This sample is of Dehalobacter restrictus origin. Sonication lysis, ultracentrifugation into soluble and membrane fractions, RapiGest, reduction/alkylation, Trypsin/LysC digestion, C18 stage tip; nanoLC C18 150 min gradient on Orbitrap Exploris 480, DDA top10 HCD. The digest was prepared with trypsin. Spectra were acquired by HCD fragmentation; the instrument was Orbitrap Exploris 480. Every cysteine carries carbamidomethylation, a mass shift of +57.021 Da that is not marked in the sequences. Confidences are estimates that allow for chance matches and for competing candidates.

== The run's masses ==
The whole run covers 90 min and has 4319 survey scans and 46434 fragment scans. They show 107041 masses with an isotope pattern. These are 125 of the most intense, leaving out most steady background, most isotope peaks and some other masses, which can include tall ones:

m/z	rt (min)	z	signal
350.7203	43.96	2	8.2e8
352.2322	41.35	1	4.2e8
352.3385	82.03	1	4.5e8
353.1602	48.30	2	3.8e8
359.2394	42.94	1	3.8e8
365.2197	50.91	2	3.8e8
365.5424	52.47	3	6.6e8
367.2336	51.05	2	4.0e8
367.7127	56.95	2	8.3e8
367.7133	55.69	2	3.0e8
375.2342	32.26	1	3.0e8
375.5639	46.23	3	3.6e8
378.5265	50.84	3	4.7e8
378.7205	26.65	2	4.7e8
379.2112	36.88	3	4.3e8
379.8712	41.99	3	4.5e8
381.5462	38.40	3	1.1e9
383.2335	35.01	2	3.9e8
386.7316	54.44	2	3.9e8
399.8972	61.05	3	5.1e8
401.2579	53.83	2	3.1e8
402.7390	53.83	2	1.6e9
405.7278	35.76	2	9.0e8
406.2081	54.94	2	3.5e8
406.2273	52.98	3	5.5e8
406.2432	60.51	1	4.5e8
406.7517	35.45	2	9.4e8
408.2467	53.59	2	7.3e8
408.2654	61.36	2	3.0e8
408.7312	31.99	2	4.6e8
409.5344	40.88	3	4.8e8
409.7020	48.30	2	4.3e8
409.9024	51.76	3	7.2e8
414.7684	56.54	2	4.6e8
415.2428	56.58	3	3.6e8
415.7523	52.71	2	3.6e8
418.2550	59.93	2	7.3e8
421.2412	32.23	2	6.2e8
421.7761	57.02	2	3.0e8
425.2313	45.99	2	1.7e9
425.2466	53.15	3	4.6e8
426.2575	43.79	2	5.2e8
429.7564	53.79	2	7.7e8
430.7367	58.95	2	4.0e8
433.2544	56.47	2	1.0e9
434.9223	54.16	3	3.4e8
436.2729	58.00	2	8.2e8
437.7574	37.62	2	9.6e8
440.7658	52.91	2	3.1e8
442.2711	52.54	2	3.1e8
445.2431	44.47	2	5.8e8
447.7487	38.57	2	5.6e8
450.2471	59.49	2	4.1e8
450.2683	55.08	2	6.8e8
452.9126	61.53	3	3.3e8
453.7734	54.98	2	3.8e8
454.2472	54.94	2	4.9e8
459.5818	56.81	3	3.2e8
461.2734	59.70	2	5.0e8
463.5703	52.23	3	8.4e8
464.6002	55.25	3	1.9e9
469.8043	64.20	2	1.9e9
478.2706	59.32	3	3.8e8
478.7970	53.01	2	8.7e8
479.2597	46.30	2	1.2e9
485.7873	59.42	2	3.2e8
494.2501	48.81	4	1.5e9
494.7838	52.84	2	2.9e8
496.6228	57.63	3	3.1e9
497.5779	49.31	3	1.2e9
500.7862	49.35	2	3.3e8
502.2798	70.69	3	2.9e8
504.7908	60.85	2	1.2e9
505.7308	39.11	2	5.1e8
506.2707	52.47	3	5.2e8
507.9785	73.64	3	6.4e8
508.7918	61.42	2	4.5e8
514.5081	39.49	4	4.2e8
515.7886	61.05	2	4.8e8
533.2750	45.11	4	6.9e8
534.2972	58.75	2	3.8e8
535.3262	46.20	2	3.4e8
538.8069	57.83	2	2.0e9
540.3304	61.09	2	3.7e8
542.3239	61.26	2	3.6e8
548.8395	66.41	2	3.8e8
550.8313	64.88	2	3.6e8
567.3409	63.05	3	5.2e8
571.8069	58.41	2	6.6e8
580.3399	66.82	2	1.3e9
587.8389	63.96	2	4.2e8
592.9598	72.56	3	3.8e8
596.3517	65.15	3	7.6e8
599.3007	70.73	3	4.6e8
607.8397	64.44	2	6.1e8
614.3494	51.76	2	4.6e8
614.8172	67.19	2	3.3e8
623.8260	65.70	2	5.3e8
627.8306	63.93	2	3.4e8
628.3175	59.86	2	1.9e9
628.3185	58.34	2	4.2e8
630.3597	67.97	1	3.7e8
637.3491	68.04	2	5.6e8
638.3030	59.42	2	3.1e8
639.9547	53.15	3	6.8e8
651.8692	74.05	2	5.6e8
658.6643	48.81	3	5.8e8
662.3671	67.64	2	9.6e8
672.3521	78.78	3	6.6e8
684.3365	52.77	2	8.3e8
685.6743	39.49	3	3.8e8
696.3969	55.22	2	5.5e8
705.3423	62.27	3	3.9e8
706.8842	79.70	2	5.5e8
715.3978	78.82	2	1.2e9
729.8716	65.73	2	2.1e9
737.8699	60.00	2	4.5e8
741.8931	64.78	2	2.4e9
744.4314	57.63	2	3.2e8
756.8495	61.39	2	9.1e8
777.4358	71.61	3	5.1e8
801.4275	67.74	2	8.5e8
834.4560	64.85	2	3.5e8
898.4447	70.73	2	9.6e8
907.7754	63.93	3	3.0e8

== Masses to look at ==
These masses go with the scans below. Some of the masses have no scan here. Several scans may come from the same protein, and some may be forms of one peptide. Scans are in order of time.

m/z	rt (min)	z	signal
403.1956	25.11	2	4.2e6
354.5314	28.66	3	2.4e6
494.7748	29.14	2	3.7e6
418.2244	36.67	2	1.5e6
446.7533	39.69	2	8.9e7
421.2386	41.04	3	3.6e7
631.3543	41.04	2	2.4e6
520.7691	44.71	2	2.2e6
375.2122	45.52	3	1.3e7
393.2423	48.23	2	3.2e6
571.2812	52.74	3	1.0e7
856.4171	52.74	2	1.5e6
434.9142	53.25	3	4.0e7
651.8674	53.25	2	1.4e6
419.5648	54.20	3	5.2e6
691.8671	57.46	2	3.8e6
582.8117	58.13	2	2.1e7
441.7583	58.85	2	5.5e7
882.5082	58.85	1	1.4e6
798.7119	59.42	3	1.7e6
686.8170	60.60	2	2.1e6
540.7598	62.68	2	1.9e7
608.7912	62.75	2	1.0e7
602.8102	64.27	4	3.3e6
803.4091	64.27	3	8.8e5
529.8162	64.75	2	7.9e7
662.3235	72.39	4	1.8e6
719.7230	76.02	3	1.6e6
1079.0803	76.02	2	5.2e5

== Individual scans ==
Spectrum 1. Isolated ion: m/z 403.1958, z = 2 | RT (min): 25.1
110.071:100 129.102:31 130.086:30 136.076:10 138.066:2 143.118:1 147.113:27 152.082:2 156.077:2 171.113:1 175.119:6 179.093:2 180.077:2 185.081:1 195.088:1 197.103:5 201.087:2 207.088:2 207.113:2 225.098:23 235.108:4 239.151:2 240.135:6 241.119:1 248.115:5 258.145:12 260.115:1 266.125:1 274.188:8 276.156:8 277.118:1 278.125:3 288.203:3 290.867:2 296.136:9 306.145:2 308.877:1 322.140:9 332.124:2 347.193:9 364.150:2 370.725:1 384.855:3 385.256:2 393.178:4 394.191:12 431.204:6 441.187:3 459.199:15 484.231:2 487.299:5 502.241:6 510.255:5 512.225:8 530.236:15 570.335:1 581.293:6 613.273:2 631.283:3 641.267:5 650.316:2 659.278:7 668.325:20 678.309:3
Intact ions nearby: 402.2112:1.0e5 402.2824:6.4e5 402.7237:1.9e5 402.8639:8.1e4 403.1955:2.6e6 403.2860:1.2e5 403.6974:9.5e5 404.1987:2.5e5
Candidate: HSAYAEK
Match probability: 0.99
What each peak is: y1 147.113 | y2 276.156 | y3 347.193 | y4 510.255 | y5 581.293 | y6 668.325 | b2 225.098 | b3 296.136 | b4 459.199 | b5 530.236 | b6 659.278 | y1-H2O 129.102 | y1-NH3 130.086 | y2-H2O 258.145 | y6-H2O 650.316 | b2-H2O 207.088 | b3-H2O 278.125 | b4-H2O 441.187 | b5-H2O 512.225 | b6-H2O 641.267 | a2 197.103 | a4 431.204 | a5 502.241 | a6 631.283 | p-H2O++ 394.191 | internal-AE 201.087 | internal-AY-CO 207.113 | internal-AY 235.108 | internal-AYA 306.145 | internal-SAY 322.140 | internal-YAE 364.150 | internal-SAYA 393.178 | imm H 110.071 | imm Y 136.076

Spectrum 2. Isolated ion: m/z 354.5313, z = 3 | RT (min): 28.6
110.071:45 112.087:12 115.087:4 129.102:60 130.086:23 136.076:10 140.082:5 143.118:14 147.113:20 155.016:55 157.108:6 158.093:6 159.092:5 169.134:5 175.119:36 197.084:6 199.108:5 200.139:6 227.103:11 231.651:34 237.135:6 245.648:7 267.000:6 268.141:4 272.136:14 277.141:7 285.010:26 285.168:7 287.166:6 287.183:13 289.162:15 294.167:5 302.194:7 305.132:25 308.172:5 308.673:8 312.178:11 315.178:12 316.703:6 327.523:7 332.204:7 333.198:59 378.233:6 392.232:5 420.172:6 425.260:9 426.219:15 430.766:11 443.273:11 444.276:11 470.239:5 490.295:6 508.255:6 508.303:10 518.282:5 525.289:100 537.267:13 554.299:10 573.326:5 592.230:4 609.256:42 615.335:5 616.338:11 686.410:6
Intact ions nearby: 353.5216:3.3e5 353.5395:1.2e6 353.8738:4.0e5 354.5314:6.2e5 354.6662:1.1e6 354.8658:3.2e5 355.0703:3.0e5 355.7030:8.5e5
Candidate: HRPVM(ox)IHR
Match probability: 0.90
What each peak is: y1 175.119 | y2 312.178 | y3 425.260 | b2 294.167 | b4++ 245.648 | y1-H2O 157.108 | y1-NH3 158.093 | y4-CH4SO 508.303 | b2-NH3 277.141 | b4-NH3++ 237.135 | b5-CH4SO 573.326 | b6-CH4SO 686.410 | p-CH4SO+++ 333.198 | imm H 110.071 | imm R-NH3 112.087
Looks chimeric with: RSAKPELEK/3 at m/z 353.21, with y1 147.113 | b3 315.178 | b4 443.273 | y4 518.282 | y5 615.335

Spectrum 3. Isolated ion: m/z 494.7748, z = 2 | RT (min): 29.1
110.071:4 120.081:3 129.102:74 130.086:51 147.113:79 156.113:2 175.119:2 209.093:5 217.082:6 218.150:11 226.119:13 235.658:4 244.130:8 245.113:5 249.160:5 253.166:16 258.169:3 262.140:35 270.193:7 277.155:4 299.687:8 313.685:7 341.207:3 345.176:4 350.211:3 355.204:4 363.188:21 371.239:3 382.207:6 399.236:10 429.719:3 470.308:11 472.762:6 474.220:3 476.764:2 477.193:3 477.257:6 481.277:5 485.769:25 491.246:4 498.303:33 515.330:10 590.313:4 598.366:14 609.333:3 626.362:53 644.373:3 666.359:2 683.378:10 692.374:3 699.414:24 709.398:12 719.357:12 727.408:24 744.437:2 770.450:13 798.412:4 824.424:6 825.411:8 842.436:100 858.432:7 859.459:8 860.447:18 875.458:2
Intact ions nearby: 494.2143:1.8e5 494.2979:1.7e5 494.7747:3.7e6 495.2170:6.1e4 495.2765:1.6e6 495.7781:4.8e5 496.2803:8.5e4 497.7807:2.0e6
Candidate: IREVQTDK
Match probability: 0.99
What each peak is: y1 147.113 | y2 262.140 | y3 363.188 | y4 491.246 | y5 590.313 | y6 719.357 | y7 875.458 | b2 270.193 | b3 399.236 | b4 498.303 | b5 626.362 | b5++ 313.685 | b6 727.408 | b7 842.436 | y1-H2O 129.102 | y1-NH3 130.086 | y2-H2O 244.130 | y2-NH3 245.113 | y3-H2O 345.176 | y4-NH3 474.220 | y7-NH3 858.432 | y7-NH3++ 429.719 | b2-NH3 253.166 | b3-NH3 382.207 | b4-NH3 481.277 | b5-NH3 609.333 | b6-H2O 709.398 | b6-H2O++ 355.204 | b7-H2O 824.424 | b7-NH3 825.411 | a3 371.239 | a4 470.308 | a5 598.366 | a6 699.414 | p-H2O++ 485.769 | internal-TD 217.082

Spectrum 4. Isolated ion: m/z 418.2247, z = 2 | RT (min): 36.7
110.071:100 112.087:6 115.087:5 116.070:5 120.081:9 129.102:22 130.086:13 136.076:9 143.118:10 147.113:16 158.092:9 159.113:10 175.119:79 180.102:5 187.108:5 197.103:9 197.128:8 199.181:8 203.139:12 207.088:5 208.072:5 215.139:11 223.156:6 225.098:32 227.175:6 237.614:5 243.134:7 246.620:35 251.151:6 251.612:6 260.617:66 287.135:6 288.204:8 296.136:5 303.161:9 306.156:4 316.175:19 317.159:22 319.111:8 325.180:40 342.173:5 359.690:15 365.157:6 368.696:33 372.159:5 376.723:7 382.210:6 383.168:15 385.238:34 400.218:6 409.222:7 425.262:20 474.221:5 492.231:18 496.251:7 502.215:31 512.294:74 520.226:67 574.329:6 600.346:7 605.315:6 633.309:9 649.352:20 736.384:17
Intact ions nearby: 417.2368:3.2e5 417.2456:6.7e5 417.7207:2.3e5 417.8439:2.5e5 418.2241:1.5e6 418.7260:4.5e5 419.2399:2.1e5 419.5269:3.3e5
Candidate: HSASHLLA
Match probability: 0.90
What each peak is: y2 203.139 | b2 225.098 | b3 296.136 | b4 383.168 | b5 520.226 | b5++ 260.617 | b6 633.309 | b6++ 317.159 | b2-H2O 207.088 | b4-H2O 365.157 | b5-H2O 502.215 | b5-H2O++ 251.612 | a2 197.103 | a5 492.231 | a6 605.315 | p-H2O++ 409.222 | imm H 110.071

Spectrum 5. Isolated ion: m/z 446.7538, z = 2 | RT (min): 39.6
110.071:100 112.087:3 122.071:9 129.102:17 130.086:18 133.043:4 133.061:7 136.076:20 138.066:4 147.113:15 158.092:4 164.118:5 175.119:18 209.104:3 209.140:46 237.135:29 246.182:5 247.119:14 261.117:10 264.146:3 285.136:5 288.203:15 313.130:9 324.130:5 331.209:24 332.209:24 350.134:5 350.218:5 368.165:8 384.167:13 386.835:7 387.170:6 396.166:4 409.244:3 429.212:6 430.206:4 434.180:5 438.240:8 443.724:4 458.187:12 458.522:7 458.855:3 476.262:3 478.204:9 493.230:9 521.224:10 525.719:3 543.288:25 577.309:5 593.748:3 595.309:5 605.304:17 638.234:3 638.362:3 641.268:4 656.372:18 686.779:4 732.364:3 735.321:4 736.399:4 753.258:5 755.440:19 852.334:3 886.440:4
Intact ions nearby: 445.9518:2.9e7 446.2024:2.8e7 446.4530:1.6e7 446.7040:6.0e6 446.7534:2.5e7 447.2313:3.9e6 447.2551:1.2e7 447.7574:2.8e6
Candidate: RGYVEIR
Match probability: 0.90
What each peak is: y1 175.119 | y2 288.203 | y6 736.399 | b4 476.262 | b5 605.304 | y1-NH3 158.092 | a5 577.309 | p-NH3++ 438.240 | imm R-NH3 112.087 | imm Y 136.076

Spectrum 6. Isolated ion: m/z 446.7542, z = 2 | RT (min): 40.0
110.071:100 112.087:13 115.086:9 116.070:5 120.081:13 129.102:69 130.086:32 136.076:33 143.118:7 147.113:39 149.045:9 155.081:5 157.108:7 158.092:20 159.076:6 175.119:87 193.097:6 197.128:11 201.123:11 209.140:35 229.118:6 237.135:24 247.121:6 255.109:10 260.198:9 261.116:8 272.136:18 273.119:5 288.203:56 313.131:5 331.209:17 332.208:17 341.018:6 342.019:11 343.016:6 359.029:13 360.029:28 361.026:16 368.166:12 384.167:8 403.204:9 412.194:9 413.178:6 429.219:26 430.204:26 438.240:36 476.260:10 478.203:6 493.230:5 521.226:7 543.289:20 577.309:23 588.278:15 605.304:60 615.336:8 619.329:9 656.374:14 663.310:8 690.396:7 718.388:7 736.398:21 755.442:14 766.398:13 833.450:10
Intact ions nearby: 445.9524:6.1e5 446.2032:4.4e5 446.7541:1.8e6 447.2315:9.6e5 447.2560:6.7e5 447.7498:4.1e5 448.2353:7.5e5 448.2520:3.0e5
The same precursor as scan 5 and at about the same time. Recurring here: that scan's b4, b5, y1, y2 and y6.
Candidate: RGYVEIR
Match probability: 0.95
What each peak is: y1 175.119 | y2 288.203 | y6 736.398 | b4 476.260 | b5 605.304 | b6 718.388 | y1-H2O 157.108 | y1-NH3 158.092 | b5-NH3 588.278 | a5 577.309 | a6 690.396 | p-NH3++ 438.240 | imm R-NH3 112.087 | imm Y 136.076

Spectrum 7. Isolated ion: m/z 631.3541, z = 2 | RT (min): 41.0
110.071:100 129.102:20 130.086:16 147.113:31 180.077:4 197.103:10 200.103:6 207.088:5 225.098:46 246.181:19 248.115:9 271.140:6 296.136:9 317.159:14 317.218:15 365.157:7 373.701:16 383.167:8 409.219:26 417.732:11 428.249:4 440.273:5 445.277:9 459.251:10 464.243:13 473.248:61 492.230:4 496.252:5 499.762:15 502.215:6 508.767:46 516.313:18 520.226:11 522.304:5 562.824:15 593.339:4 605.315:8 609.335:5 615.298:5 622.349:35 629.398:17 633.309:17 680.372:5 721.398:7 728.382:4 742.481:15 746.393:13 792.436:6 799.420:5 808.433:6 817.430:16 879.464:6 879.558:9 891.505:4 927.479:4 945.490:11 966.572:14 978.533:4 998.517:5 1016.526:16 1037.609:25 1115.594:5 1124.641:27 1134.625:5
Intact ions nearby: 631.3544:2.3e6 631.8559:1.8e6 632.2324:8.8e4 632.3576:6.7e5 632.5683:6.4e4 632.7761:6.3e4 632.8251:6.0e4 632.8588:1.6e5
Against scan 4, the neutral mass is about 426.26 Da heavier. Recurring here: scan 4's b2, b3, b4, b5, b6 and b6++. Shifted by that mass: scan 4's y2 to 629.398 (y6 here).
Candidate: HSASHLLAQAVK
Match probability: 0.99
What each peak is: y1 147.113 | y2 246.181 | y3 317.218 | y4 445.277 | y5 516.313 | y6 629.398 | y7 742.481 | y8++ 440.273 | y9 966.572 | y10 1037.609 | y11 1124.641 | y11++ 562.824 | b2 225.098 | b3 296.136 | b4 383.167 | b5 520.226 | b6 633.309 | b6++ 317.159 | b7 746.393 | b7++ 373.701 | b8 817.430 | b8++ 409.219 | b9 945.490 | b9++ 473.248 | b10 1016.526 | b10++ 508.767 | b11 1115.594 | y1-H2O 129.102 | y1-NH3 130.086 | y4-NH3 428.249 | b2-H2O 207.088 | b4-H2O 365.157 | b5-H2O 502.215 | b6-H2O 615.298 | b7-H2O 728.382 | b8-H2O 799.420 | b9-H2O 927.479 | b9-H2O++ 464.243 | b10-H2O 998.517 | b10-H2O++ 499.762 | a2 197.103 | a5 492.230 | a6 605.315 | p-H2O++ 622.349 | internal-AQ 200.103 | internal-AQA 271.140 | imm H 110.071

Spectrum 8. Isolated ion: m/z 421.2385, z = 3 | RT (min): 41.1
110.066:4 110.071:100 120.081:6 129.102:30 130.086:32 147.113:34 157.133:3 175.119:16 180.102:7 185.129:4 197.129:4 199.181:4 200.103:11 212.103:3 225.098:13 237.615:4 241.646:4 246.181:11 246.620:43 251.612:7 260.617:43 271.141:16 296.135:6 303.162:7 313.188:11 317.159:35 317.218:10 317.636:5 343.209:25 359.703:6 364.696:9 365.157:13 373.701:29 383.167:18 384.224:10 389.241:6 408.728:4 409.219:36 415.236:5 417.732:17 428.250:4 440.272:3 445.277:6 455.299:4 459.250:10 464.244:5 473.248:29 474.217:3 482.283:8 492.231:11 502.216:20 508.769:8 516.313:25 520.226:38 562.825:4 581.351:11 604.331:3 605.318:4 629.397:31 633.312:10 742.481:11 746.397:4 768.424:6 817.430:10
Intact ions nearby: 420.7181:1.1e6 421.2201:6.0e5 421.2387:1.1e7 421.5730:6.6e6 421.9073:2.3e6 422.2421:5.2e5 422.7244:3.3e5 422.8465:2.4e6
Same neutral mass as scan 7, at another charge and at about the same time. Shared peaks include scan 7's y2, y3, y4, y5, y6, y7, y8++ and y11++.
Candidate: HSASHLLAQAVK
Match probability: 0.99
What each peak is: y1 147.113 | y2 246.181 | y3 317.218 | y4 445.277 | y5 516.313 | y6 629.397 | y7 742.481 | y8++ 440.272 | y11++ 562.825 | b2 225.098 | b3 296.135 | b4 383.167 | b5 520.226 | b5++ 260.617 | b6 633.312 | b6++ 317.159 | b7 746.397 | b7++ 373.701 | b8 817.430 | b8++ 409.219 | b9++ 473.248 | b10++ 508.769 | y1-H2O 129.102 | y1-NH3 130.086 | y4-NH3 428.250 | b4-H2O 365.157 | b5-H2O 502.216 | b5-H2O++ 251.612 | b7-H2O++ 364.696 | b9-H2O++ 464.244 | a5 492.231 | a6 605.318 | p-H2O+++ 415.236 | internal-LA-CO 157.133 | internal-LA 185.129 | internal-AQ 200.103 | internal-AQA 271.141 | internal-LAQ 313.188 | internal-LAQA 384.224 | imm H 110.071

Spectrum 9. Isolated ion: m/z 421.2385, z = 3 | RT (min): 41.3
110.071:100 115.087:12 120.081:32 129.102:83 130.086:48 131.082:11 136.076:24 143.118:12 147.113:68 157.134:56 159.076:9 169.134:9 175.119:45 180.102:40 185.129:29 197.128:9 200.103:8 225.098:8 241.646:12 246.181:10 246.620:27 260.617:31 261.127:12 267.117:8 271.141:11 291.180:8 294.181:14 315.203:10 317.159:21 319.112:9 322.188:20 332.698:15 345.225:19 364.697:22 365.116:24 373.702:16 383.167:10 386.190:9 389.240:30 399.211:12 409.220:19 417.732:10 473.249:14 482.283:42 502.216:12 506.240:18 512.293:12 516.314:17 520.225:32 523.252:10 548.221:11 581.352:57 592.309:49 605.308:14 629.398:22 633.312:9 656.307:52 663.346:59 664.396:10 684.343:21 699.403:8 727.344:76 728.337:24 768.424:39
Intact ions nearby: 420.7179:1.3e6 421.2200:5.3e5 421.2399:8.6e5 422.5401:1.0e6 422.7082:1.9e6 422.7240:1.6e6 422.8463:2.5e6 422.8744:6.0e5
The same precursor as scan 8 and at about the same time. Shared peaks include that scan's b6++, b7++, b8++, b9++, y1, y2, y5 and y6.
Candidate: HSASHLLAQAVK
Match probability: 0.99
What each peak is: y1 147.113 | y2 246.181 | y5 516.314 | y6 629.398 | y6++ 315.203 | b2 225.098 | b4 383.167 | b5 520.225 | b5++ 260.617 | b6 633.312 | b6++ 317.159 | b7++ 373.702 | b8++ 409.220 | b9++ 473.249 | y1-H2O 129.102 | y1-NH3 130.086 | b5-H2O 502.216 | b7-H2O++ 364.697 | internal-AQA 271.141 | imm H 110.071

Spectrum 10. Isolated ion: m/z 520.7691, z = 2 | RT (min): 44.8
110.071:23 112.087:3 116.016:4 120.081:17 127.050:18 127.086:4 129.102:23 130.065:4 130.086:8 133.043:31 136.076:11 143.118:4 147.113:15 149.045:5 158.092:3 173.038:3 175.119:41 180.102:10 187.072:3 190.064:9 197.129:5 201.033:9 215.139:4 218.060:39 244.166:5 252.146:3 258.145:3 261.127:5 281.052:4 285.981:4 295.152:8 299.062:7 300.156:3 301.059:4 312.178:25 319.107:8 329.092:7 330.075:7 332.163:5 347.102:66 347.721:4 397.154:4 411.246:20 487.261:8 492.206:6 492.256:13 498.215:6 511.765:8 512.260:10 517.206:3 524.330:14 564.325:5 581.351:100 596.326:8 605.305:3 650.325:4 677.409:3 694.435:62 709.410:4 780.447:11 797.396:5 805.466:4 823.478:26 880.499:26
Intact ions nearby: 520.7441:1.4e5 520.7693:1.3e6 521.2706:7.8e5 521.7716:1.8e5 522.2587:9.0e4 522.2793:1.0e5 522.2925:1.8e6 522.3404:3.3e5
Candidate: CGELGLVHR
Match probability: 0.99
What each peak is: y1 175.119 | y2 312.178 | y3 411.246 | y4 524.330 | y5 581.351 | y6 694.435 | y6++ 347.721 | y7 823.478 | y8 880.499 | b2 218.060 | b3 347.102 | b5 517.206 | y1-NH3 158.092 | y2-NH3 295.152 | y5-NH3 564.325 | y6-NH3 677.409 | y7-H2O 805.466 | b3-H2O 329.092 | a1 133.043 | a2 190.064 | a3 319.107 | p-H2O++ 511.765 | p-NH3++ 512.260 | internal-GE 187.072 | internal-GEL 300.156 | imm H 110.071 | imm R-NH3 112.087

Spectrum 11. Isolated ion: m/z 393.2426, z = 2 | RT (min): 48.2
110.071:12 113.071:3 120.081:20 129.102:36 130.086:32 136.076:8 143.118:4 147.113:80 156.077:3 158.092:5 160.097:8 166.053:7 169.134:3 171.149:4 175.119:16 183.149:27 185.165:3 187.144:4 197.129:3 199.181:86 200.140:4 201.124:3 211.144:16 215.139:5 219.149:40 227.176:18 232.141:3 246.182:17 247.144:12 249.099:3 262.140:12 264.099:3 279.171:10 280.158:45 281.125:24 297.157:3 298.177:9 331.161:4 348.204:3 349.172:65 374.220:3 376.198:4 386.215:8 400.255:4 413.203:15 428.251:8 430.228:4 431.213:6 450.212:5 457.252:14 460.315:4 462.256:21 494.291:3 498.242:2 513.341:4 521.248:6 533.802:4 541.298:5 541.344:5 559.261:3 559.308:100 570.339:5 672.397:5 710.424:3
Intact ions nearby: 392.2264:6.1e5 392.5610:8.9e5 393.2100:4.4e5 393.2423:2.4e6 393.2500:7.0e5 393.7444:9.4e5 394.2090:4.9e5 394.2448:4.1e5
Candidate: ILPISDK
Match probability: 0.98
What each peak is: y1 147.113 | y2 262.140 | y3 349.172 | y4 462.256 | y5 559.308 | y5++ 280.158 | y6 672.397 | b2 227.176 | y1-H2O 129.102 | y1-NH3 130.086 | y3-H2O 331.161 | y5-H2O 541.298 | a2 199.181 | internal-LP-CO 183.149 | internal-IS 201.124 | internal-LP 211.144 | internal-PIS 298.177 | internal-PISD 413.203

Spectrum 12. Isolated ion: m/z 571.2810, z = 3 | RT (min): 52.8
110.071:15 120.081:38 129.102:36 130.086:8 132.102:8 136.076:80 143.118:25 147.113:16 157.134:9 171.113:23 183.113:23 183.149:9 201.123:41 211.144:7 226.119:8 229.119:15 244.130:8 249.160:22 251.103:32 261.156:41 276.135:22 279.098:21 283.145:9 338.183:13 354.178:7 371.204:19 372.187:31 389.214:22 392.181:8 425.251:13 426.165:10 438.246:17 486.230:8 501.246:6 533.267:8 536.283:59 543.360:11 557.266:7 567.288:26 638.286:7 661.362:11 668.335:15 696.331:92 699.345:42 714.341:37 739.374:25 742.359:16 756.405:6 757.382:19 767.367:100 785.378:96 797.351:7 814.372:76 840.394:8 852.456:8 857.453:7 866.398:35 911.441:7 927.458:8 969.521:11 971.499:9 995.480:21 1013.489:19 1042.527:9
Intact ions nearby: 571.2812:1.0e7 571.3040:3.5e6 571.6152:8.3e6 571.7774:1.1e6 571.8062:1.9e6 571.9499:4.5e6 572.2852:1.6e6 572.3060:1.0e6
Candidate: EVAREEAIDYFQNK
Match probability: 0.99
What each peak is: y1 147.113 | y2 261.156 | y3 389.214 | y4 536.283 | y5 699.345 | y6 814.372 | y7 927.458 | y12++ 742.359 | b2 229.119 | b6 714.341 | b7 785.378 | b9 1013.489 | y1-H2O 129.102 | y1-NH3 130.086 | y2-NH3 244.130 | y3-H2O 371.204 | y3-NH3 372.187 | y6-NH3 797.351 | b4-H2O 438.246 | b5-H2O 567.288 | b6-H2O 696.331 | b7-H2O 767.367 | b9-H2O 995.480 | a2 201.123 | a7 757.382 | internal-VA-CO 143.118 | internal-VA 171.113 | internal-DY-CO 251.103 | internal-FQ 276.135 | internal-DY 279.098 | internal-IDY 392.181 | internal-DYF 426.165 | internal-AREE 486.230 | imm F 120.081 | imm Y 136.076

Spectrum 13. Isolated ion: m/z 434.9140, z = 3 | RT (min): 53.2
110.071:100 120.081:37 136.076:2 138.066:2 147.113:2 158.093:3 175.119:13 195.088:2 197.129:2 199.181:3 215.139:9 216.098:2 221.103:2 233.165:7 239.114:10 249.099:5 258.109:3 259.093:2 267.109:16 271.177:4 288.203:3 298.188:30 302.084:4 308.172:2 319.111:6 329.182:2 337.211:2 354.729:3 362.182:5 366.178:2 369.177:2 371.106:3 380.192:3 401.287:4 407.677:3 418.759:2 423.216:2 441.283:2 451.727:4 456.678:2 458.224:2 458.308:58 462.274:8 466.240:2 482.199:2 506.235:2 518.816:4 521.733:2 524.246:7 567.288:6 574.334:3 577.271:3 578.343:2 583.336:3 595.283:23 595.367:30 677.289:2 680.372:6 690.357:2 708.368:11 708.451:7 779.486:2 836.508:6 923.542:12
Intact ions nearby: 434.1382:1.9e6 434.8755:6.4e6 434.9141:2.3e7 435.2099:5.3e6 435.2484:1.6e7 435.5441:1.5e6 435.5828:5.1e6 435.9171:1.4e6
Candidate: HELSGALHGLLR
Match probability: 0.99
What each peak is: y1 175.119 | y2 288.203 | y3 401.287 | y4 458.308 | y5 595.367 | y5++ 298.188 | y6 708.451 | y6++ 354.729 | y7 779.486 | y8 836.508 | y8++ 418.759 | y9 923.542 | y9++ 462.274 | y10++ 518.816 | y11++ 583.336 | b2 267.109 | b3 380.192 | b5 524.246 | b6 595.283 | b7 708.368 | b8++ 423.216 | b9++ 451.727 | y1-NH3 158.093 | y2-NH3 271.177 | y4-NH3 441.283 | y5-NH3 578.343 | y11-H2O++ 574.334 | b2-H2O 249.099 | b3-H2O 362.182 | b5-H2O 506.235 | b6-H2O 577.271 | b7-H2O 690.357 | a2 239.114 | a6 567.288 | a7 680.372 | internal-HG 195.088 | internal-SGA 216.098 | internal-LHG 308.172 | internal-LSGA 329.182 | imm H 110.071

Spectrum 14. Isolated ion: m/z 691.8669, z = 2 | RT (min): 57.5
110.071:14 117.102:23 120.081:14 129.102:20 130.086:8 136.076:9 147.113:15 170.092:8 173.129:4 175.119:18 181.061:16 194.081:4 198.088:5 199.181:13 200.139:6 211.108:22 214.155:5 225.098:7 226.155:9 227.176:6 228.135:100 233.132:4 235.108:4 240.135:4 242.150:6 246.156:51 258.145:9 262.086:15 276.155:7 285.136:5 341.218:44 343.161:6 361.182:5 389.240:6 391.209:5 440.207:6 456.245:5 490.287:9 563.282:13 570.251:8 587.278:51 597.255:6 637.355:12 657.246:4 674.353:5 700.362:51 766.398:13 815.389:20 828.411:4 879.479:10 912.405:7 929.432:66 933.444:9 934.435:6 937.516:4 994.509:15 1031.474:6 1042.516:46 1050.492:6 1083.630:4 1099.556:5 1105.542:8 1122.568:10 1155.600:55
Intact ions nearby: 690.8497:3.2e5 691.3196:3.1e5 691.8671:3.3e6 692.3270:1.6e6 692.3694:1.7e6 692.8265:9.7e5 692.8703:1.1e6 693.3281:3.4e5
Candidate: VQLINDLPEDAR
Match probability: 0.99
What each peak is: y1 175.119 | y2 246.156 | y3 361.182 | y5 587.278 | y6 700.362 | y7 815.389 | y8 929.432 | y9 1042.516 | y10 1155.600 | b2 228.135 | b3 341.218 | y5-NH3 570.251 | y8-NH3 912.405 | b2-NH3 211.108 | a2 200.139 | internal-LI-CO 199.181 | internal-QL-CO 214.155 | internal-LI 227.176 | internal-QL 242.150 | internal-IND 343.161 | internal-LIND 456.245

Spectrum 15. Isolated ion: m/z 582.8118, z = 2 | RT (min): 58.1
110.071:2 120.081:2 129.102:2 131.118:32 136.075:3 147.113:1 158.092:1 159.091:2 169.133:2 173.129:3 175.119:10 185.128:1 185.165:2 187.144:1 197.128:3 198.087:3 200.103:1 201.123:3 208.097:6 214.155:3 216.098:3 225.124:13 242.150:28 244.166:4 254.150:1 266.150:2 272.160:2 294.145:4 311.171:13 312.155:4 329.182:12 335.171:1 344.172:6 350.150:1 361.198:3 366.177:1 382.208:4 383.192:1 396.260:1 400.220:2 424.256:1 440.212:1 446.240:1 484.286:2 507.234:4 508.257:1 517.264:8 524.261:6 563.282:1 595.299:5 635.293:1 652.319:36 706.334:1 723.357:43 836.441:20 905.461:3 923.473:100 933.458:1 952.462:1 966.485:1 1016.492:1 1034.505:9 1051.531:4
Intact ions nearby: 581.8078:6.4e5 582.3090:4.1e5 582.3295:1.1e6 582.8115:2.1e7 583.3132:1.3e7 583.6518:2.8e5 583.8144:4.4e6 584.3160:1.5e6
Candidate: LQSLAGAYWR
Match probability: 0.99
What each peak is: y1 175.119 | y2 361.198 | y3 524.261 | y4 595.299 | y5 652.319 | y6 723.357 | y7 836.441 | y8 923.473 | y9 1051.531 | b2 242.150 | b3 329.182 | y1-NH3 158.092 | y2-NH3 344.172 | y3-NH3 507.234 | y5-NH3 635.293 | y6-NH3 706.334 | y8-H2O 905.461 | y9-NH3 1034.505 | y9-H2O++ 517.264 | b2-NH3 225.124 | b3-H2O 311.171 | b3-NH3 312.155 | b4-H2O 424.256 | a2 214.155 | internal-SL-CO 173.129 | internal-LA 185.128 | internal-QS-H2O 198.087 | internal-AGA 200.103 | internal-SL 201.123 | internal-QS 216.098 | internal-SLA-H2O 254.150 | internal-SLA 272.160 | internal-YW 350.150 | internal-QSLA 400.220 | imm Y 136.075 | imm W 159.091

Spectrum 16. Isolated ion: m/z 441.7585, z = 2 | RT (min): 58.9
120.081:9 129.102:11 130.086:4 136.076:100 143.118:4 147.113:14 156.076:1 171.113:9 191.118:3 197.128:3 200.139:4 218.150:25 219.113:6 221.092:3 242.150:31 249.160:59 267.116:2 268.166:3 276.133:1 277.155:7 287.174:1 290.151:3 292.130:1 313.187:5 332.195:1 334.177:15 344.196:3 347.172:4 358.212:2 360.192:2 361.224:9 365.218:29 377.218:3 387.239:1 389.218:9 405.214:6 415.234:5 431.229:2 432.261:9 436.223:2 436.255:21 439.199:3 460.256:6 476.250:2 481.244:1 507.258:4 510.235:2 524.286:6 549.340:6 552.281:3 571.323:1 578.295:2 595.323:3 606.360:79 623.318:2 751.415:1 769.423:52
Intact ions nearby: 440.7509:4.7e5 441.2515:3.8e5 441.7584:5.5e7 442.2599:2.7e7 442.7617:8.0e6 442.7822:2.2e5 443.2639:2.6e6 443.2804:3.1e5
Candidate: IYGLAFAK
Match probability: 0.99
What each peak is: y1 147.113 | y2 218.150 | y3 365.218 | y4 436.255 | y5 549.340 | y6 606.360 | y7 769.423 | b2 277.155 | b3 334.177 | y1-H2O 129.102 | y1-NH3 130.086 | y2-H2O 200.139 | a2 249.160 | internal-GL-CO 143.118 | internal-GL 171.113 | internal-AF-CO 191.118 | internal-AF 219.113 | internal-YG 221.092 | internal-GLA 242.150 | internal-AFA 290.151 | internal-LAF 332.195 | internal-GLAF 389.218 | internal-YGLA 405.214 | imm F 120.081 | imm Y 136.076

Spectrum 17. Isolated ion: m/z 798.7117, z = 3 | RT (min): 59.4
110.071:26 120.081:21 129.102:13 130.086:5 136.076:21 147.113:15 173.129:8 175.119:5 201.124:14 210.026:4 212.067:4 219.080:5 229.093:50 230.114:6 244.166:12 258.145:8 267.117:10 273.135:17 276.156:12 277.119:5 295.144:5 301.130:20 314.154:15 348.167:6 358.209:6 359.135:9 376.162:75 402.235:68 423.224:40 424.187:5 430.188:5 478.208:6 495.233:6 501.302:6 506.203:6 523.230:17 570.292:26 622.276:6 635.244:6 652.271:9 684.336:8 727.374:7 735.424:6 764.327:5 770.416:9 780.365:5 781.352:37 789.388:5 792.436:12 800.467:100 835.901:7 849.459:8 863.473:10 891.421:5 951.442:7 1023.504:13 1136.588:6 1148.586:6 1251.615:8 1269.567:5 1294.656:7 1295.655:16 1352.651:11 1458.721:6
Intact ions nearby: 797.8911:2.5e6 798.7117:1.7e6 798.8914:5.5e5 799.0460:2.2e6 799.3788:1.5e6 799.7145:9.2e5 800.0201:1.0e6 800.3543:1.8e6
Candidate: ISMYTQGNFTDLCAGPHVPGTK
Match probability: 0.99
What each peak is: y1 147.113 | y4 402.235 | y5 501.302 | y8 792.436 | y9 863.473 | y10 1023.504 | y11 1136.588 | y12 1251.615 | y13 1352.651 | y16++ 835.901 | b2 201.124 | b4 495.233 | b7 781.352 | y1-H2O 129.102 | y1-NH3 130.086 | y17-NH3++ 891.421 | b3-H2O 314.154 | b7-NH3 764.327 | a2 173.129 | imm H 110.071 | imm F 120.081 | imm Y 136.076

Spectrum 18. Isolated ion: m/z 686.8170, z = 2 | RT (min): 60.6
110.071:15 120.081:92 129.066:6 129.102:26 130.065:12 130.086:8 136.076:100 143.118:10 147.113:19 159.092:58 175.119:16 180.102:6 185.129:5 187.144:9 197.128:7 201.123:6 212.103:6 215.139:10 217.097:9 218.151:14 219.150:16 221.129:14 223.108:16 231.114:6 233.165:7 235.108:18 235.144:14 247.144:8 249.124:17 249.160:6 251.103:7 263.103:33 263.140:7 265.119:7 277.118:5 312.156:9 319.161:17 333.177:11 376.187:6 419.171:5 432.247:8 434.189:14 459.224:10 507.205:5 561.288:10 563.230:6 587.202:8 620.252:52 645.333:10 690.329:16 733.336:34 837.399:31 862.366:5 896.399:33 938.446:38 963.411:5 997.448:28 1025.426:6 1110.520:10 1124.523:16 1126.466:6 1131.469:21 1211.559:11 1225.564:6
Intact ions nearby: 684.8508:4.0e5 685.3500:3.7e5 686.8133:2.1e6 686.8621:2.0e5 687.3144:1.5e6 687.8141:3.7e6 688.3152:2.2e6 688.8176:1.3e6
Candidate: FDLTYIGEDGDK
Match probability: 0.99
What each peak is: y1 147.113 | y3 319.161 | y4 434.189 | y5 563.230 | y6 620.252 | y7 733.336 | y8 896.399 | y9 997.448 | y11 1225.564 | b2 263.103 | b3 376.187 | y1-H2O 129.102 | y1-NH3 130.086 | b4-H2O 459.224 | a2 235.108 | internal-LT-CO 187.144 | internal-LT-H2O 197.128 | internal-LT 215.139 | internal-TY 265.119 | imm F 120.081 | imm Y 136.076
Looks chimeric with: YSWTFEEVDAK/2 at m/z 687.81, with y2 218.151 | b2 251.103 | y3 333.177 | y4 432.247 | y5 561.288 | y6 690.329 | y7 837.399 | y8 938.446 | y9 1124.523 | y10 1211.559

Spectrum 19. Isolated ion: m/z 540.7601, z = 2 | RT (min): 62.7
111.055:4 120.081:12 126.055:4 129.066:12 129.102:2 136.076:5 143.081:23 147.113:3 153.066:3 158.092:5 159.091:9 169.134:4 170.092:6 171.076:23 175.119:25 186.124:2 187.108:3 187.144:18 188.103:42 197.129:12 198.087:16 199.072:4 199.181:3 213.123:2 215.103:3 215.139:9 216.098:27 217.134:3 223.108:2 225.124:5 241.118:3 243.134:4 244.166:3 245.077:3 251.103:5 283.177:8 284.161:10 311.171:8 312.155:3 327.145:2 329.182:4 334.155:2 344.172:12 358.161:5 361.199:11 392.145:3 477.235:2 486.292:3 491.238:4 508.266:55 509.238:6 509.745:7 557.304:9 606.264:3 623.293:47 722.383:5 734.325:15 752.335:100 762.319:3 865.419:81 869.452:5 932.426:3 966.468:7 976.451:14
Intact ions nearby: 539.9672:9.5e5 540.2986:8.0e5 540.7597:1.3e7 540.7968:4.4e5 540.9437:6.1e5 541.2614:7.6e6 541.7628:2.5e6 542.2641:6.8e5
Candidate: NTLEDFWR
Match probability: 0.99
What each peak is: y1 175.119 | y2 361.199 | y3 508.266 | y4 623.293 | y5 752.335 | y6 865.419 | y7 966.468 | b2 216.098 | b3 329.182 | y1-NH3 158.092 | y2-NH3 344.172 | y3-NH3 491.238 | y4-NH3 606.264 | y5-H2O 734.325 | b2-H2O 198.087 | b2-NH3 199.072 | b3-H2O 311.171 | a2 188.103 | internal-TL-CO 187.144 | internal-TL-H2O 197.129 | internal-TL 215.139 | internal-LE-H2O 225.124 | internal-LE 243.134 | internal-ED 245.077 | internal-FW 334.155 | internal-LED 358.161 | internal-EDF 392.145 | imm F 120.081 | imm W 159.091

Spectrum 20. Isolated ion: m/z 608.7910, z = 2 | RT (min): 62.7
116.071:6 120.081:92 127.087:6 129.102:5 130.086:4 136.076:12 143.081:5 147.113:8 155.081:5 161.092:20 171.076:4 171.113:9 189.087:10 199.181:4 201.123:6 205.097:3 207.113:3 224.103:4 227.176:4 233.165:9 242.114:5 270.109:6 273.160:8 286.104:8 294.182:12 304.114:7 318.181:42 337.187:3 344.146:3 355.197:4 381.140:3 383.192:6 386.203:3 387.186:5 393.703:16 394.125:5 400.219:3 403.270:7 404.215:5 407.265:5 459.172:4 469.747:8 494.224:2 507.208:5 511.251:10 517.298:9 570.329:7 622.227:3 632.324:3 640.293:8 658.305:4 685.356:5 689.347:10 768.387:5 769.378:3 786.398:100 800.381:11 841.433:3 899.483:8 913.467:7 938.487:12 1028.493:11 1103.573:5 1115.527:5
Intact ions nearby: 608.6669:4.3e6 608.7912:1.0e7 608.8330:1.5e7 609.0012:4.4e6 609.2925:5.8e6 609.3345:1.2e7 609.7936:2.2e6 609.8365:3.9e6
Candidate: TSDLDDYLFK
Match probability: 0.99
What each peak is: y1 147.113 | y2 294.182 | y3 407.265 | y4 570.329 | y5 685.356 | y6 800.381 | y7 913.467 | y8 1028.493 | y9 1115.527 | b2 189.087 | b3 304.114 | y1-H2O 129.102 | y1-NH3 130.086 | b2-H2O 171.076 | b3-H2O 286.104 | a2 161.092 | internal-DLD 344.146 | internal-DDY 394.125 | internal-DLDD 459.172 | internal-LDDY 507.208 | imm F 120.081 | imm Y 136.076
Looks chimeric with: LGFLPGDLQEK/2 at m/z 608.83, with b2 171.113 | b3 318.181 | y3 404.215 | y4 517.298 | y5 632.324 | y6 689.347 | y7 786.398 | y8 899.483 | y10 1103.573

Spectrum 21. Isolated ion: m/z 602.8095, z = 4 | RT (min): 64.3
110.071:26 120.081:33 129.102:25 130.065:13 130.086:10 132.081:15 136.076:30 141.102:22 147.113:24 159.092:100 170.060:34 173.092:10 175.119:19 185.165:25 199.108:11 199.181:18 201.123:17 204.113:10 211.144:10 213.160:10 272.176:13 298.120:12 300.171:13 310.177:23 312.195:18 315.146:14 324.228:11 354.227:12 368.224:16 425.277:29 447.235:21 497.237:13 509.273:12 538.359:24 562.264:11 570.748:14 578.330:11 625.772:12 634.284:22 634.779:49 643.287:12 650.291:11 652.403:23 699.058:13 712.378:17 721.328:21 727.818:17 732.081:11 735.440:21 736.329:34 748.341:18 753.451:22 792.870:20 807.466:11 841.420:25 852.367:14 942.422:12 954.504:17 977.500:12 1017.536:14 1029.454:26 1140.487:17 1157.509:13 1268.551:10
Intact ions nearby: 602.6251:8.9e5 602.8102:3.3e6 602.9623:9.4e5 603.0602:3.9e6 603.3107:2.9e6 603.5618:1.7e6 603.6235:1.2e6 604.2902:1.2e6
Candidate: TPIILNTALWQQSGHWDHYK
Match probability: 0.98
What each peak is: y1 147.113 | y2 310.177 | y3 447.235 | y4 562.264 | y5 748.341 | y7 942.422 | y8 1029.454 | y9 1157.509 | y10++ 643.287 | y11++ 736.329 | y12++ 792.870 | b2 199.108 | b3 312.195 | b4 425.277 | b5 538.359 | b6 652.403 | b7 753.451 | y1-H2O 129.102 | y1-NH3 130.086 | y9-NH3 1140.487 | y9-NH3++ 570.748 | y10-NH3 1268.551 | y10-H2O++ 634.284 | y10-NH3++ 634.779 | y11-NH3++ 727.818 | b7-H2O 735.440 | b8-NH3 807.466 | internal-TA 173.092 | internal-PI 211.144 | internal-LW-CO 272.176 | internal-LW 300.171 | internal-WQ 315.146 | internal-PII 324.228 | imm H 110.071 | imm Y 136.076 | imm W 159.092
Looks chimeric with: HTPEGQAMLENFLYR/3 at m/z 602.63, with y1 175.119 | b6 650.291 | y5 712.378 | b7 721.328 | y6 841.420 | b8 852.367 | y7 954.504

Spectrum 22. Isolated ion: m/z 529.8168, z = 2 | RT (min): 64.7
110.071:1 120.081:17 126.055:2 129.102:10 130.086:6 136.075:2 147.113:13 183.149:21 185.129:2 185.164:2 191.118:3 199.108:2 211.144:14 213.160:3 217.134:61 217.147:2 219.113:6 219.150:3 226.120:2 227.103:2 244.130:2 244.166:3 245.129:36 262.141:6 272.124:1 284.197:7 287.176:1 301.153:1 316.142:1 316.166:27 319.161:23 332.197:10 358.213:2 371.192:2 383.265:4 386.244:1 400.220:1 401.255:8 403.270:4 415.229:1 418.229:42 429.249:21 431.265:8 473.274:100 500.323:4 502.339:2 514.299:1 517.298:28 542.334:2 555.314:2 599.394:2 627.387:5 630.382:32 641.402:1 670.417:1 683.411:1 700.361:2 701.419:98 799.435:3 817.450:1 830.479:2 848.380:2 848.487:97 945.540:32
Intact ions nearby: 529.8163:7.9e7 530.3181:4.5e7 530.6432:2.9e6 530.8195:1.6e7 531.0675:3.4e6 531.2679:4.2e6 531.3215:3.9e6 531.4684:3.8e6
Candidate: IPFALVVGDK
Match probability: 0.99
What each peak is: y1 147.113 | y2 262.141 | y3 319.161 | y4 418.229 | y5 517.298 | y6 630.382 | y7 701.419 | y8 848.487 | y9 945.540 | y9++ 473.274 | b2 211.144 | b3 358.213 | b4 429.249 | b5 542.334 | b6 641.402 | y1-H2O 129.102 | y1-NH3 130.086 | y2-H2O 244.130 | y3-H2O 301.153 | y4-H2O 400.220 | y7-H2O 683.411 | y8-H2O 830.479 | a2 183.149 | a4 401.255 | internal-AL 185.129 | internal-LV-CO 185.164 | internal-FA-CO 191.118 | internal-LV 213.160 | internal-PF-CO 217.134 | internal-FA 219.113 | internal-PF 245.129 | internal-VGD 272.124 | internal-ALV 284.197 | internal-PFA 316.166 | internal-FAL 332.197 | internal-VVGD 371.192 | internal-ALVV 383.265 | internal-FALV 431.265 | internal-PFALVV 627.387 | imm F 120.081

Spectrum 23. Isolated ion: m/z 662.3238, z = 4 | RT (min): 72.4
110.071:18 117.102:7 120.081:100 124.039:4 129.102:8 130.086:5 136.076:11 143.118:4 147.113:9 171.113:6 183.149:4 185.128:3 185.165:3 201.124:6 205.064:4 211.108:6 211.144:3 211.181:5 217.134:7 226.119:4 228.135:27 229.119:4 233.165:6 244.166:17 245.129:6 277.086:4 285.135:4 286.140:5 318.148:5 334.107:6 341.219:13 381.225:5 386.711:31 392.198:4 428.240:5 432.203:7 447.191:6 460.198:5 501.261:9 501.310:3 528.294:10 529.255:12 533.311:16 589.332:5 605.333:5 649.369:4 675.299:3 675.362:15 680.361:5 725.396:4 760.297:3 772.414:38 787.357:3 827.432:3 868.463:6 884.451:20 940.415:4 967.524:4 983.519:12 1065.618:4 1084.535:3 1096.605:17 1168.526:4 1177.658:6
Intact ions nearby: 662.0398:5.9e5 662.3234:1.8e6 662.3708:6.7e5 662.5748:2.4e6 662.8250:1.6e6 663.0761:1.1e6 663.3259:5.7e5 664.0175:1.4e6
Candidate: LGM(ox)ELDLFSLHDEGPGFPFFHPK
Match probability: 0.99
What each peak is: y1 147.113 | y2 244.166 | y3 381.225 | y4 528.294 | y5 675.362 | y6 772.414 | y6++ 386.711 | b2 171.113 | b3 318.148 | b4 447.191 | b6 675.299 | b14++ 787.357 | y1-H2O 129.102 | y1-NH3 130.086 | a2 143.118 | internal-SL 201.124 | internal-GM(ox) 205.064 | internal-FP-CO 217.134 | internal-LD 229.119 | internal-FP 245.129 | internal-M(ox)E 277.086 | internal-FH 285.135 | internal-GM(ox)E 334.107 | internal-FPF 392.198 | internal-FFH 432.203 | internal-PFFH 529.255 | imm H 110.071 | imm F 120.081

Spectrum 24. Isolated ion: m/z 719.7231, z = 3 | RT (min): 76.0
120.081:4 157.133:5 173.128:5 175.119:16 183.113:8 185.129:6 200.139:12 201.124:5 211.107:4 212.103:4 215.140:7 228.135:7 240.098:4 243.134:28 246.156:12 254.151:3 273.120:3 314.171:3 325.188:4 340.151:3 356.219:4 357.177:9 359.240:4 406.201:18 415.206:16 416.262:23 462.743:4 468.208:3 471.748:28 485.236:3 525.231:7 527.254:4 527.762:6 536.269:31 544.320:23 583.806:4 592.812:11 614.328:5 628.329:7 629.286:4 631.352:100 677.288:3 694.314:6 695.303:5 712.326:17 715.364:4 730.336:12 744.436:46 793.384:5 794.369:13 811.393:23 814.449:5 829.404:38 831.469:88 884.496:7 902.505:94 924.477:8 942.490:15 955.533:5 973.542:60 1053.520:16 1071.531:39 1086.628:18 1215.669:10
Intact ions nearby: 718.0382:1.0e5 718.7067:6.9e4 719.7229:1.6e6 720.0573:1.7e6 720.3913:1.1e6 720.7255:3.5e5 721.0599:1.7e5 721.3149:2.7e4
Candidate: QVEQGSTVLELAASISQGLAR
Match probability: 0.99
What each peak is: y1 175.119 | y2 246.156 | y3 359.240 | y4 416.262 | y5 544.320 | y6 631.352 | y7 744.436 | y8 831.469 | y9 902.505 | y10 973.542 | y11 1086.628 | y12 1215.669 | b2 228.135 | b3 357.177 | b4 485.236 | b6 629.286 | b7 730.336 | b8 829.404 | b9 942.490 | b10 1071.531 | y6-NH3 614.328 | y8-NH3 814.449 | y9-H2O 884.496 | y10-H2O 955.533 | b2-NH3 211.107 | b3-NH3 340.151 | b4-NH3 468.208 | b5-NH3 525.231 | b7-H2O 712.326 | b8-H2O 811.393 | b9-H2O 924.477 | b10-H2O 1053.520 | a2 200.139 | internal-LA-CO 157.133 | internal-TV-CO 173.128 | internal-TV-H2O 183.113 | internal-LA 185.129 | internal-TV 201.124 | internal-LE-CO 215.140 | internal-LE 243.134 | internal-QGS 273.120 | internal-ELA 314.171 | internal-LEL 356.219

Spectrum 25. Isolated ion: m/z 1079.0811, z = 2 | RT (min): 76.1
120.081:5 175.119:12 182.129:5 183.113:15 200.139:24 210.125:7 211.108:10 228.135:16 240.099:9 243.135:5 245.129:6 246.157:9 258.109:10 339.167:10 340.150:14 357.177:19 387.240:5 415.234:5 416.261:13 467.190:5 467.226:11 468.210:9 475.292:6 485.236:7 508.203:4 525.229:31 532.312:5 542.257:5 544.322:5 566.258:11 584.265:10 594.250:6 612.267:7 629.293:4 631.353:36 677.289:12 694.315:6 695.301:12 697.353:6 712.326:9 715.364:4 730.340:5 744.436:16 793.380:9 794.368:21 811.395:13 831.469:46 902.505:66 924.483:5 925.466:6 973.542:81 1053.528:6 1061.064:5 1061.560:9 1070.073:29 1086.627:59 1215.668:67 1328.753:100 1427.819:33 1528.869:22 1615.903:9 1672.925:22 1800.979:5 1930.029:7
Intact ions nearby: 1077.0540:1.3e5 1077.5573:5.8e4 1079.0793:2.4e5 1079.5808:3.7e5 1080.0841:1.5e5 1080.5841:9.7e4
Same neutral mass as scan 24, at another charge and at about the same time. The peaks in common include that scan's y5, y6, y7, y8, y9, y10, y11 and y12.
Candidate: QVEQGSTVLELAASISQGLAR
Match probability: 0.99
What each peak is: y1 175.119 | y2 246.157 | y4 416.261 | y5 544.322 | y6 631.353 | y7 744.436 | y8 831.469 | y9 902.505 | y10 973.542 | y11 1086.627 | y12 1215.668 | y13 1328.753 | y14 1427.819 | y15 1528.869 | y16 1615.903 | y17 1672.925 | y18 1800.979 | y19 1930.029 | b2 228.135 | b3 357.177 | b4 485.236 | b5 542.257 | b6 629.293 | b7 730.340 | b2-H2O 210.125 | b2-NH3 211.108 | b3-H2O 339.167 | b3-NH3 340.150 | b4-H2O 467.226 | b4-NH3 468.210 | b5-NH3 525.229 | b6-NH3 612.267 | b7-H2O 712.326 | b8-H2O 811.395 | b9-H2O 924.483 | b9-NH3 925.466 | b10-H2O 1053.528 | a2 200.139 | p-H2O++ 1070.073 | internal-EQ-H2O 240.099 | internal-LE 243.135 | internal-EQ 258.109

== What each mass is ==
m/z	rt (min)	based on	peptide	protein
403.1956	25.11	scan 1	HSAYAEK	thrS
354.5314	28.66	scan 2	HRPVM(ox)IHR	thrS
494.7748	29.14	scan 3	IREVQTDK	thrS
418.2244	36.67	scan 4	HSASHLLA	thrS
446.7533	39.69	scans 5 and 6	RGYVEIR	thrS
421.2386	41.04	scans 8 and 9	HSASHLLAQAVK	thrS
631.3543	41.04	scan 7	HSASHLLAQAVK	thrS
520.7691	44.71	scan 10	CGELGLVHR	thrS
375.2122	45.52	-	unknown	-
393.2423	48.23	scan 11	ILPISDK	thrS
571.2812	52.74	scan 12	EVAREEAIDYFQNK	thrS
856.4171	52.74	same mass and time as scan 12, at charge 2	EVAREEAIDYFQNK	thrS
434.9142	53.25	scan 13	HELSGALHGLLR	thrS
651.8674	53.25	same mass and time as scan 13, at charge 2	HELSGALHGLLR	thrS
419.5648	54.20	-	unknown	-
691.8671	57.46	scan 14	VQLINDLPEDAR	thrS
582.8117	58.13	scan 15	LQSLAGAYWR	thrS
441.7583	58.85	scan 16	IYGLAFAK	thrS
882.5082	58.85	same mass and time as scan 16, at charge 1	IYGLAFAK	thrS
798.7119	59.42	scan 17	ISMYTQGNFTDLCAGPHVPGTK	thrS
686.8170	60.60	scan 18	FDLTYIGEDGDK	thrS
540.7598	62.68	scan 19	NTLEDFWR	thrS
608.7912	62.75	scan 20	TSDLDDYLFK	thrS
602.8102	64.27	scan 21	TPIILNTALWQQSGHWDHYK	thrS
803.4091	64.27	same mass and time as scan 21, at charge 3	TPIILNTALWQQSGHWDHYK	thrS
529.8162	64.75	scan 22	IPFALVVGDK	thrS
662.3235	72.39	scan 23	LGM(ox)ELDLFSLHDEGPGFPFFHPK	thrS
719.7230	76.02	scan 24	QVEQGSTVLELAASISQGLAR	thrS
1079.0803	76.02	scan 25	QVEQGSTVLELAASISQGLAR	thrS

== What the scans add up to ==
- Scans 1, 2, 3, 4, 5, 6, 7, 8, 9, 10, 11, 12, 13, 14, 15, 16, 17, 18, 19, 20, 21, 22, 23, 24 and 25: 21 peptides of Threonine--tRNA ligase (thrS, A0A857DG65). These scans cover residues 13-33, 73-84, 138-151, 157-190, 197-206, 217-234, 246-268, 274-281, 287-313, 354-374, 491-510, 542-555 and 580-597 of its 641 residues.